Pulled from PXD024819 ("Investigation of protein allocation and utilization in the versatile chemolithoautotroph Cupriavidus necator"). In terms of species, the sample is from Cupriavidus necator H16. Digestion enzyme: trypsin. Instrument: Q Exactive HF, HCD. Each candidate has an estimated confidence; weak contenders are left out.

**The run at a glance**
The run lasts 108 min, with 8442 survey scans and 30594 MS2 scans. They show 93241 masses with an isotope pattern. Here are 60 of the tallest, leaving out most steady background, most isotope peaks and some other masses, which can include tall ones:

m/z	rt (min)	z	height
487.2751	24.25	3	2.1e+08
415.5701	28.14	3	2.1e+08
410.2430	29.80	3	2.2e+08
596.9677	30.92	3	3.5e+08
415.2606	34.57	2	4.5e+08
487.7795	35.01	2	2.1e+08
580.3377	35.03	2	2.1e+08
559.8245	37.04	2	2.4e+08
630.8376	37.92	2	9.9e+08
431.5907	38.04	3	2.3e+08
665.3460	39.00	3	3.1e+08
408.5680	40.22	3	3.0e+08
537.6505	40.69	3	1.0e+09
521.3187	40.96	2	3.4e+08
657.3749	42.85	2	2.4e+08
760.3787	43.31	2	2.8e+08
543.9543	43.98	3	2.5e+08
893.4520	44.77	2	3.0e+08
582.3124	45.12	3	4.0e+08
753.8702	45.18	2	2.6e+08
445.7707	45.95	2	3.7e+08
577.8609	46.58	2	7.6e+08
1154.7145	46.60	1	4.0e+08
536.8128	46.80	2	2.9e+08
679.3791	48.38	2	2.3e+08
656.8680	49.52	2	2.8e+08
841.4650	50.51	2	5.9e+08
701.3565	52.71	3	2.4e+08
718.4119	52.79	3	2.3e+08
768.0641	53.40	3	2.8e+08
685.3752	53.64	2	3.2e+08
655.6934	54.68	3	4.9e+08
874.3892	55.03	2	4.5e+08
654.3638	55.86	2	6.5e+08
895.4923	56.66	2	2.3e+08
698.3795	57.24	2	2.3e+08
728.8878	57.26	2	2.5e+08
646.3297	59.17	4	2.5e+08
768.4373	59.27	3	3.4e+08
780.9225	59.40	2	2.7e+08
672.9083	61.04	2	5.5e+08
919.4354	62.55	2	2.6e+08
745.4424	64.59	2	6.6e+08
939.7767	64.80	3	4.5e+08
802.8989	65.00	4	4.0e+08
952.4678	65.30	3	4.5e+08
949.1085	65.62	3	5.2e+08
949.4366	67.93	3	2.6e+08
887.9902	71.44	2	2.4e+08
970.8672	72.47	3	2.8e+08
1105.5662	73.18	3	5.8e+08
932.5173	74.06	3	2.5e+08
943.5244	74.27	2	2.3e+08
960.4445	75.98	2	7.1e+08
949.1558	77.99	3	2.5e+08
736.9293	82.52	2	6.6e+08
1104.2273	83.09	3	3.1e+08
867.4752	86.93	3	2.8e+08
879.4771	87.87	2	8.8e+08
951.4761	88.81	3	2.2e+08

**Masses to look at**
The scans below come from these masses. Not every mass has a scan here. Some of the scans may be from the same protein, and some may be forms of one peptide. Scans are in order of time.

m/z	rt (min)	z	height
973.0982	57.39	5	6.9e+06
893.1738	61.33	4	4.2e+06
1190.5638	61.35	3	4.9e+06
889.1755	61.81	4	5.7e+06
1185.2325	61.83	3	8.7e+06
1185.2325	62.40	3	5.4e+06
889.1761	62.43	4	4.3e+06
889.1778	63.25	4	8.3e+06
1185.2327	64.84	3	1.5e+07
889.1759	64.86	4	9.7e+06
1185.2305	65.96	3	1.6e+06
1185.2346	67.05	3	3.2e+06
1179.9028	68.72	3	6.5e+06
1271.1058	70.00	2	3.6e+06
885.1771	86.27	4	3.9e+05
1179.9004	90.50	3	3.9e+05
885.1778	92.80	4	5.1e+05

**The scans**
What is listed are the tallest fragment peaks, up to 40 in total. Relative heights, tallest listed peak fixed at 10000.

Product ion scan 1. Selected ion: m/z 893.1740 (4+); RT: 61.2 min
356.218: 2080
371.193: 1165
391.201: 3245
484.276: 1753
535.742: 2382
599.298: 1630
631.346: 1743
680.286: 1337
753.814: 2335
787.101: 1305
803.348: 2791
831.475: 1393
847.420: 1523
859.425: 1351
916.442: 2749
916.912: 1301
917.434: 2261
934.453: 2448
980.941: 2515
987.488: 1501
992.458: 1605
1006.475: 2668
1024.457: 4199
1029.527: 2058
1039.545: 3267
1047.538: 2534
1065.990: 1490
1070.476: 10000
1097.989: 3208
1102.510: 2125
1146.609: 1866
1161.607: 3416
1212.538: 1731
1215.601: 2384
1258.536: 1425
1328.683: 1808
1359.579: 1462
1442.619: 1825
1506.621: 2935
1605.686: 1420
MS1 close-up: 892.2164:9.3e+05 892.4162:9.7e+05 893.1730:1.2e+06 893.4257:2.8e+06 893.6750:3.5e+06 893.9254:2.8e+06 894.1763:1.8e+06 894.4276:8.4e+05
Fragment ions:
mz,ion
1070.48,y10
1024.46,y20^2
391.20,y3
1097.99,y21^2
1506.62,y14
803.35,y15^2
916.44,b8-H2O
1006.48,y10-CH4SO
1047.54,b9
980.94,y19^2
934.45,b8
535.74,y10^2
753.81,y14^2
917.43,b8-NH3
356.22,b3
1029.53,b9-H2O
1146.61,b10
1442.62,y14-CH4SO
484.28,b4
631.35,b5
1212.54,y23^2
599.30,y5
992.46,y20-CH4SO^2
847.42,b7
1065.99,y21-CH4SO^2
1359.58,y13
1258.54,y12
1605.69,y15
916.91,y17^2
371.19,internal-ELQ
Candidate: IELQFSESLVTQFSGANLVM(ox)TGMPGMADHAPM(ox)K (confident)

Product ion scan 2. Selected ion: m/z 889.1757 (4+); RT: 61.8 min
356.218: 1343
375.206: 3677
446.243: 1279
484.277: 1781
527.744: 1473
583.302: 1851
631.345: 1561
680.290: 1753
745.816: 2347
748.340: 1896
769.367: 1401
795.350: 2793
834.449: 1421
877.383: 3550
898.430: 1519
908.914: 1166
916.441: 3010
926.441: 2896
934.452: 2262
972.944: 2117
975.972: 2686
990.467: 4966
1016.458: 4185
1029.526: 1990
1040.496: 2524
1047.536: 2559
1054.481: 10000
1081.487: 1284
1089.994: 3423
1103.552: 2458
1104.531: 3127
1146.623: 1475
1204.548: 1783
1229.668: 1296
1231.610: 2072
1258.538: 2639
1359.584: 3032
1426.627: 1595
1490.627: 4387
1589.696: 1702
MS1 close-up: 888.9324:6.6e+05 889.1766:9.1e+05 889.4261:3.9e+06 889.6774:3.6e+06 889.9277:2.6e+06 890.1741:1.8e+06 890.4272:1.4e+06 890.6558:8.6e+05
Relative to scan 1, this peptide measures about 15.99 Da lighter. The peaks in common include scan 1's b3, b4, b5, b8, b9, y12 and y13. Shifted by that mass, divided by the ion's charge: scan 1's y3 to 375.21, y5 to 583.30, y10 to 1054.48, y10^2 to 527.74, y14 to 1490.63.
Fragment ions:
mz,ion
1054.48,y10
1490.63,y14
1016.46,y20^2
375.21,y3
1089.99,y21^2
1104.53,y31^3
1359.58,y13
916.44,b8-H2O
795.35,y15^2
1258.54,y12
1047.54,b9
745.82,y14^2
934.45,b8
972.94,y19^2
1029.53,b9-H2O
583.30,y5
1204.55,y23^2
484.28,b4
680.29,y13^2
1589.70,y15
1426.63,y14-CH4SO
631.35,b5
527.74,y10^2
769.37,y7
356.22,b3
1081.49,y21-NH3^2
446.24,y4
908.91,y17^2
Candidate: IELQFSESLVTQFSGANLVMTGM(ox)PGMADHAPMK (confident)

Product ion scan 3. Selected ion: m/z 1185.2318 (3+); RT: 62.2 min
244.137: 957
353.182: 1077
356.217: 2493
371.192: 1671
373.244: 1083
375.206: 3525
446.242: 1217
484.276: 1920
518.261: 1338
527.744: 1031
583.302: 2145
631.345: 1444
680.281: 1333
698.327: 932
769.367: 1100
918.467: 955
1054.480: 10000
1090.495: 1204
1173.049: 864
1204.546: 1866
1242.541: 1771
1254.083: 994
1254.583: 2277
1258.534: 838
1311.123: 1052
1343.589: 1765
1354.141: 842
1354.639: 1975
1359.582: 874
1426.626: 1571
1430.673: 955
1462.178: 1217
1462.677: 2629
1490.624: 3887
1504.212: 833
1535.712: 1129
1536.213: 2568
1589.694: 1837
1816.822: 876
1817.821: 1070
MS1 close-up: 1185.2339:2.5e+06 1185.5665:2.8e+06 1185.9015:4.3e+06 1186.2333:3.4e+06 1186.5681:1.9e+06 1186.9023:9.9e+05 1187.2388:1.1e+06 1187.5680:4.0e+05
The same neutral mass as scan 2, in a different charge state and at about the same time. Shared peaks include that scan's y7, y10, y10^2, y12, y13, y14, y15 and y23^2.
Fragment ions:
mz,ion
1054.48,y10
1490.62,y14
375.21,y3
1462.68,y28^2+i
1536.21,y29^2+i
356.22,b3
1254.58,y24^2+i
583.30,y5
1354.64,y26^2+i
484.28,b4
1204.55,y23^2
1589.69,y15
371.19,internal-ELQ
1426.63,y14-CH4SO
631.35,b5
518.26,internal-ELQF
446.24,y4
1462.18,y28^2
1535.71,y29^2
769.37,y7
353.18,internal-ELQ-H2O
1817.82,y17+i
527.74,y10^2
1254.08,y24^2
698.33,y6
1816.82,y17
1359.58,y13
1354.14,y26^2
1258.53,y12
Candidate: IELQFSESLVTQFSGANLVMTGM(ox)PGMADHAPMK (tentative) or IELQFSESLVTQFSGANLVM(ox)TGMPGMADHAPMK (doubtful)
Too few site-determining ions to place the modification firmly.

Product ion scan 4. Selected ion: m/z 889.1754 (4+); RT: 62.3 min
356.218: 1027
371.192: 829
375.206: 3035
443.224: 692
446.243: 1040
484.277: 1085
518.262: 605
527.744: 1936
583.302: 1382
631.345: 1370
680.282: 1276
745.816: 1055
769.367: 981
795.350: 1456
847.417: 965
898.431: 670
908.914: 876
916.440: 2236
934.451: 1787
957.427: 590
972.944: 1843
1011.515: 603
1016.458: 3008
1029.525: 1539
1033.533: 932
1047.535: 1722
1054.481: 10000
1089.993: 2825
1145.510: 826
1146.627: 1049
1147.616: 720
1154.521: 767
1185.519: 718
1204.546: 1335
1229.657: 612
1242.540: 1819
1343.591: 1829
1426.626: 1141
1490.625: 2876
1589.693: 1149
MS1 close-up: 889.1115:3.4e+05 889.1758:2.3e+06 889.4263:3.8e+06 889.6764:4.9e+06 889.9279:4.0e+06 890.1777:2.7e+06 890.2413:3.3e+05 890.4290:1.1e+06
Same precursor as scan 2. A modification may sit on another residue here, which would move the fragments between the two sites. Shared peaks include that scan's y14^2, y15, y15^2, y17^2, y19^2, y20^2, y21^2 and y23^2.
Fragment ions:
mz,ion
1054.48,y10
375.21,y3
1016.46,y20^2
1490.63,y14
1089.99,y21^2
916.44,b8-H2O
527.74,y10^2
972.94,y19^2
1343.59,y13
1242.54,y12
934.45,b8
1047.54,b9
1029.53,b9-H2O
795.35,y15^2
583.30,y5
631.35,b5
1204.55,y23^2
1589.69,y15
1426.63,y14-CH4SO
484.28,b4
745.82,y14^2
446.24,y4
356.22,b3
769.37,y7
847.42,b7
908.91,y17^2
371.19,internal-ELQ
1145.51,y22-NH3^2
1185.52,y11
518.26,internal-ELQF
957.43,y9
Candidate: IELQFSESLVTQFSGANLVM(ox)TGMPGMADHAPMK (confident)

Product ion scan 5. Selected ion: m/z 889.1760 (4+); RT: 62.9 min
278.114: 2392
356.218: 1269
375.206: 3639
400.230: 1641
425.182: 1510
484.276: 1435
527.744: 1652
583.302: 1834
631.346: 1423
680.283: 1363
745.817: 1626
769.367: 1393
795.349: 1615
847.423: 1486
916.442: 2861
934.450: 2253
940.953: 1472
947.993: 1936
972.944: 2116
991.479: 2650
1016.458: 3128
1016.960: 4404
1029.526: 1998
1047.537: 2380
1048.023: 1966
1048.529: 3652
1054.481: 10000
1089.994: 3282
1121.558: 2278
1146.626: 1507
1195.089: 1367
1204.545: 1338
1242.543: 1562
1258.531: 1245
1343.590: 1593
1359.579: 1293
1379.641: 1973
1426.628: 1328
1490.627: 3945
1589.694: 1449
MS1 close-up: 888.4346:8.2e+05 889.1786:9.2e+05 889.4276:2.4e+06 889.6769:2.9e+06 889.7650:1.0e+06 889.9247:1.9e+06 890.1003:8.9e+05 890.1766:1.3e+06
Same precursor as scan 2. The peaks in common include that scan's y14, y14^2, y15, y15^2, y19^2, y20^2, y21^2 and y23^2.
Fragment ions:
mz,ion
1054.48,y10
1016.96,y20^2+i
1490.63,y14
375.21,y3
1089.99,y21^2
1016.46,y20^2
916.44,b8-H2O
1047.54,b9
934.45,b8
972.94,y19^2
1029.53,b9-H2O
583.30,y5
527.74,y10^2
745.82,y14^2
795.35,y15^2
847.42,b7
1589.69,y15
484.28,b4
631.35,b5
769.37,y7
1204.55,y23^2
1426.63,y14-CH4SO
1359.58,y13
356.22,b3
1258.53,y12
Candidate: IELQFSESLVTQFSGANLVMTGM(ox)PGMADHAPMK (tentative) or IELQFSESLVTQFSGANLVM(ox)TGMPGMADHAPMK (tentative)
Too few site-determining ions to place the modification firmly.

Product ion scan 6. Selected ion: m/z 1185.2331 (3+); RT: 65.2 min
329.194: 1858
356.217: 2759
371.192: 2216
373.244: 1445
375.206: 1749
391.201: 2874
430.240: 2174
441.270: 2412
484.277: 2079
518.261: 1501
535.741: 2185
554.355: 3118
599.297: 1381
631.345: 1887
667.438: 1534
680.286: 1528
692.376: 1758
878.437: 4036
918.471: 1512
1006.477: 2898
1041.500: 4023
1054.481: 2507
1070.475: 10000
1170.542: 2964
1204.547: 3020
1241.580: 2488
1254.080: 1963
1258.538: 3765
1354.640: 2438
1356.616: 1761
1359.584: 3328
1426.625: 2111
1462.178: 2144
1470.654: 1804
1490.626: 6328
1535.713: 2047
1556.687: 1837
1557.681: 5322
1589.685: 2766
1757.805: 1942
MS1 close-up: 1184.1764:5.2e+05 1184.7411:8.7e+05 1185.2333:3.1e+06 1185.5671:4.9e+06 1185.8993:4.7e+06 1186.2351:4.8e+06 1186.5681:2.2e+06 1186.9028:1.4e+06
Same neutral mass as scan 2, at another charge, but 3 min later. A modification may sit on another residue here, which would move the fragments between the two sites. Shared peaks include scan 2's b3, b4, b5, y12, y13, y14, y15 and y23^2.
Fragment ions:
mz,ion
1070.48,y10
1490.63,y14
1258.54,y12
1359.58,y13
1204.55,y23^2
1006.48,y10-CH4SO
391.20,y3
1589.69,y15
356.22,b3
371.19,internal-ELQ
535.74,y10^2
1462.18,y28^2
1426.63,y14-CH4SO
484.28,b4
1535.71,y29^2
1254.08,y24^2
631.35,b5
518.26,internal-ELQF
599.30,y5
Candidate: IELQFSESLVTQFSGANLVMTGMPGMADHAPM(ox)K (fairly confident) or IELQFSESLVTQFSGANLVMTGMPGM(ox)ADHAPMK (doubtful)
Too few site-determining ions to place the modification firmly.

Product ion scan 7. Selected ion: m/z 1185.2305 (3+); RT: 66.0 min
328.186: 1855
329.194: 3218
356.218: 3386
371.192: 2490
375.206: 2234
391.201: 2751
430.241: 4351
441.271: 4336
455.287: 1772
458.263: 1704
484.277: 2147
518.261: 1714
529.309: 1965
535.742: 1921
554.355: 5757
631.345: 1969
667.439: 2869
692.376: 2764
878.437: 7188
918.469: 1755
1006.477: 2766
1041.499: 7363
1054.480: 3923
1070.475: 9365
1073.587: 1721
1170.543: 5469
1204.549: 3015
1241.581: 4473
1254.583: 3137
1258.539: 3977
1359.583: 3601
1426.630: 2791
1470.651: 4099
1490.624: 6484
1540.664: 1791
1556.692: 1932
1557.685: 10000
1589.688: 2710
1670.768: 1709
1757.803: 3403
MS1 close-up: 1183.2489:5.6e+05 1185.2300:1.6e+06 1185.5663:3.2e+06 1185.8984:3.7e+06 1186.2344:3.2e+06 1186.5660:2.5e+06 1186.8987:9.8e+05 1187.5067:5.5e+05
The same neutral mass as scan 4, in a different charge state, but 4 min later. A modification may sit on another residue here, which would move the fragments between the two sites. The peaks in common include scan 4's b3, b4, b5, y3, y14, y15 and y23^2.
Fragment ions:
mz,ion
1070.48,y10
1490.62,y14
1258.54,y12
1359.58,y13
356.22,b3
1204.55,y23^2
1426.63,y14-CH4SO
1006.48,y10-CH4SO
1589.69,y15
371.19,internal-ELQ
375.21,y3
484.28,b4
631.35,b5
535.74,y10^2
518.26,internal-ELQF
Candidate: IELQFSESLVTQFSGANLVMTGMPGM(ox)ADHAPMK (tentative) or IELQFSESLVTQFSGANLVMTGMPGMADHAPM(ox)K (doubtful)
Too few site-determining ions to place the modification firmly.

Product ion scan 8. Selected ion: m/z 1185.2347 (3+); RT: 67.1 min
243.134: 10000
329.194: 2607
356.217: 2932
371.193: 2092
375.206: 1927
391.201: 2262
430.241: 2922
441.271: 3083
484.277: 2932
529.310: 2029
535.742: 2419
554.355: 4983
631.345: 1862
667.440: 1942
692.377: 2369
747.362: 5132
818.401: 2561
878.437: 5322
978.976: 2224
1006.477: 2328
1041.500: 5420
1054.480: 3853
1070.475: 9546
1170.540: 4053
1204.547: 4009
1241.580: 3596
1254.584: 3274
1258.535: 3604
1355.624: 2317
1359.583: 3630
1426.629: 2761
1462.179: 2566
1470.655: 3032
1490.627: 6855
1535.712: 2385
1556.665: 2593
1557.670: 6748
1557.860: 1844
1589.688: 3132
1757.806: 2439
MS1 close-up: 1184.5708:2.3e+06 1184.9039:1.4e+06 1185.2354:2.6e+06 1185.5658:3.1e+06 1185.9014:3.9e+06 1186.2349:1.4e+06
Fragment ions:
mz,ion
243.13,b2
1070.48,y10
1490.63,y14
1204.55,y23^2
1359.58,y13
1258.54,y12
1589.69,y15
356.22,b3
484.28,b4
1426.63,y14-CH4SO
1462.18,y28^2
535.74,y10^2
1535.71,y29^2
1006.48,y10-CH4SO
371.19,internal-ELQ
375.21,y3
631.35,b5
Candidate: IELQFSESLVTQFSGANLVMTGMPGM(ox)ADHAPMK (tentative) or IELQFSESLVTQFSGANLVMTGMPGMADHAPM(ox)K (tentative)
Too few site-determining ions to place the modification firmly.

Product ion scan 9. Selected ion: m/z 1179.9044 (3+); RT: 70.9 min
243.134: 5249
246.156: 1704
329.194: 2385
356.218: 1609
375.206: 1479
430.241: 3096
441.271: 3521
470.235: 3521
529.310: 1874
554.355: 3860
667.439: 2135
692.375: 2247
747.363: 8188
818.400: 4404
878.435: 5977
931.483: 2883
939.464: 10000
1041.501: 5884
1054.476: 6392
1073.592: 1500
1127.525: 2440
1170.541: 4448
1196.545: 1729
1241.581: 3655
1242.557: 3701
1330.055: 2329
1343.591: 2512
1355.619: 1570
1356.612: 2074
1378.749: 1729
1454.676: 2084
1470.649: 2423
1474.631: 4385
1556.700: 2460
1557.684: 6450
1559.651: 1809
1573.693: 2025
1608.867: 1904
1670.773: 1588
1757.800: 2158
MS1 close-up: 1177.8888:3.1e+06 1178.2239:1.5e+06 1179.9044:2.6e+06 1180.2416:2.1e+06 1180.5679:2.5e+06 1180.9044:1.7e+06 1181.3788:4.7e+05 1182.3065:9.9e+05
Compared with scan 4, this peptide measures about 15.98 Da lighter. Shared peaks include that scan's b3, y3, y10 and y13. Shifted by that mass, divided by the ion's charge: that scan's y14 to 1474.63, y15 to 1573.69, y23^2 to 1196.55.
Fragment ions:
mz,ion
1054.48,y10
243.13,b2
1474.63,y14
1343.59,y13
1573.69,y15
1196.55,y23^2
356.22,b3
375.21,y3
Candidate: IELQFSESLVTQFSGANLVMTGMPGMADHAPMK (fairly confident)

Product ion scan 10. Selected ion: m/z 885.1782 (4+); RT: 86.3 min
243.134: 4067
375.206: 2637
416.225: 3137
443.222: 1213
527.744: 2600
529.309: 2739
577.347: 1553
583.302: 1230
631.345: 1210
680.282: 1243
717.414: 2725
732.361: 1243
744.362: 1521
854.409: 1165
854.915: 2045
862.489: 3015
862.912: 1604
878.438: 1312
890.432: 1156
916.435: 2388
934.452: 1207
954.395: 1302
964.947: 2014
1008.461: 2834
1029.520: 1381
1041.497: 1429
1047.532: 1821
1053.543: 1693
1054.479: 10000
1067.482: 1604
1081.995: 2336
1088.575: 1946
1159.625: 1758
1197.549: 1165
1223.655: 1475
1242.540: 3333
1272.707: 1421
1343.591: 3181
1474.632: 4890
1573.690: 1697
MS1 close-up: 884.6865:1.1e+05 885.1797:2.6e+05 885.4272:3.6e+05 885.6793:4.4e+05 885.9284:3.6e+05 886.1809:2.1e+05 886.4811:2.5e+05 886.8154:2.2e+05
Same neutral mass as scan 9, at another charge, but 15 min later. Recurring here: scan 9's b2, y3, y10, y13, y14 and y15.
Fragment ions:
mz,ion
1054.48,y10
1474.63,y14
243.13,b2
1242.54,y12
1343.59,y13
1008.46,y20^2
375.21,y3
527.74,y10^2
916.44,b8-H2O
1082.00,y21^2
964.95,y19^2
1047.53,b9
1573.69,y15
1029.52,b9-H2O
583.30,y5
631.35,b5
934.45,b8
Candidate: IELQFSESLVTQFSGANLVMTGMPGMADHAPMK (fairly confident)

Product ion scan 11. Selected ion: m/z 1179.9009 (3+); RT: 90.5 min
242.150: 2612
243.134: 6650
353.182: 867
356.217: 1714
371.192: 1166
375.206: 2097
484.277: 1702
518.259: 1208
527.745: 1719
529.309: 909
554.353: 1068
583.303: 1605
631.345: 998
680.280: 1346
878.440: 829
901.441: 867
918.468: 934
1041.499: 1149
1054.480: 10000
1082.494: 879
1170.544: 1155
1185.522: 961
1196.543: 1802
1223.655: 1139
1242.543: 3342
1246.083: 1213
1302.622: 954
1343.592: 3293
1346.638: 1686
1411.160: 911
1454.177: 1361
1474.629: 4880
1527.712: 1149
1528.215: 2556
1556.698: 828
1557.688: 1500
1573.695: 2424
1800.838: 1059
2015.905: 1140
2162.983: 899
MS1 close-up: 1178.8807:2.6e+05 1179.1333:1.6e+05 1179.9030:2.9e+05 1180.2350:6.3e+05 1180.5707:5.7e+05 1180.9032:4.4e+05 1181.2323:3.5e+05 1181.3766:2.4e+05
The same neutral mass as scan 10, in a different charge state, but 4 min later. The peaks in common include that scan's y3, y5, y10, y10^2, y12, y13, y14 and y15.
Fragment ions:
mz,ion
1054.48,y10
243.13,b2
1474.63,y14
1242.54,y12
1343.59,y13
242.15,internal-LQ
1528.22,y29^2+i
1573.70,y15
375.21,y3
1196.54,y23^2
527.75,y10^2
356.22,b3
484.28,b4
583.30,y5
1454.18,y28^2
1246.08,y24^2
518.26,internal-ELQF
371.19,internal-ELQ
1527.71,y29^2
2015.91,y20
1800.84,y17
631.35,b5
1185.52,y11
1302.62,y25^2
2162.98,y21
353.18,internal-ELQ-H2O
Candidate: IELQFSESLVTQFSGANLVMTGMPGMADHAPMK (confident)

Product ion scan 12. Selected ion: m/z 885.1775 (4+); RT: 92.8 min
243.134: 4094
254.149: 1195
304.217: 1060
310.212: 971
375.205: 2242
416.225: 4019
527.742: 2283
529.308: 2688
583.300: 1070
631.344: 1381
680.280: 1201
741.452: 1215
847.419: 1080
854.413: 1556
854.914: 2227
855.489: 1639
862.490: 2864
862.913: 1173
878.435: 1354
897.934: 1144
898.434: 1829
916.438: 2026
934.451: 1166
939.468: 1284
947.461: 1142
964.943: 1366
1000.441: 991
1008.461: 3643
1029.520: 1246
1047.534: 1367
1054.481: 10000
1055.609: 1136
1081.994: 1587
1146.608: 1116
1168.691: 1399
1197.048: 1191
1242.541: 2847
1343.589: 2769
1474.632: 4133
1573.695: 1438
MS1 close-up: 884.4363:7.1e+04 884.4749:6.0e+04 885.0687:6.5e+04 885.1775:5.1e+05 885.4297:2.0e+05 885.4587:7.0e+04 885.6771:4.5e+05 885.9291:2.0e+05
The same neutral mass as scan 11, in a different charge state, but 2 min later. Shared peaks include that scan's y3, y5, y10, y10^2, y12, y13, y14 and y15.
Fragment ions:
mz,ion
1054.48,y10
1474.63,y14
243.13,b2
1008.46,y20^2
1242.54,y12
1343.59,y13
527.74,y10^2
375.21,y3
916.44,b8-H2O
1081.99,y21^2
1573.70,y15
631.34,b5
1047.53,b9
964.94,y19^2
1029.52,b9-H2O
934.45,b8
1146.61,b10
847.42,b7
583.30,y5
Candidate: IELQFSESLVTQFSGANLVMTGMPGMADHAPMK (confident)

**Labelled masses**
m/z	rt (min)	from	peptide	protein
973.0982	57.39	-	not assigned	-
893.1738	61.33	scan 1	IELQFSESLVTQFSGANLVM(ox)TGMPGMADHAPM(ox)K	copC
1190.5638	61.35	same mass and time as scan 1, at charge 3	IELQFSESLVTQFSGANLVM(ox)TGMPGMADHAPM(ox)K	copC
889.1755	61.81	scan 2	IELQFSESLVTQFSGANLVMTGM(ox)PGMADHAPMK	copC
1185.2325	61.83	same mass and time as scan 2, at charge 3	IELQFSESLVTQFSGANLVMTGM(ox)PGMADHAPMK	copC
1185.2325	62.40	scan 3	IELQFSESLVTQFSGANLVMTGM(ox)PGMADHAPMK (site uncertain)	copC
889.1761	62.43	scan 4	IELQFSESLVTQFSGANLVM(ox)TGMPGMADHAPMK	copC
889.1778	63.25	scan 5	IELQFSESLVTQFSGANLVMTGM(ox)PGMADHAPMK (site uncertain)	copC
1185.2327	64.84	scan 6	IELQFSESLVTQFSGANLVMTGMPGMADHAPM(ox)K (site uncertain)	copC
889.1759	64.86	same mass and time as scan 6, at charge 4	IELQFSESLVTQFSGANLVMTGMPGMADHAPM(ox)K (site uncertain)	copC
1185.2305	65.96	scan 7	IELQFSESLVTQFSGANLVMTGMPGM(ox)ADHAPMK (site uncertain)	copC
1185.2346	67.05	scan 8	IELQFSESLVTQFSGANLVMTGMPGM(ox)ADHAPMK (site uncertain)	copC
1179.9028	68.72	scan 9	IELQFSESLVTQFSGANLVMTGMPGMADHAPMK	copC
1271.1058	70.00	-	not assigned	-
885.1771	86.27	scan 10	IELQFSESLVTQFSGANLVMTGMPGMADHAPMK	copC
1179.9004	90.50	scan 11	IELQFSESLVTQFSGANLVMTGMPGMADHAPMK	copC
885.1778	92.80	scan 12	IELQFSESLVTQFSGANLVMTGMPGMADHAPMK	copC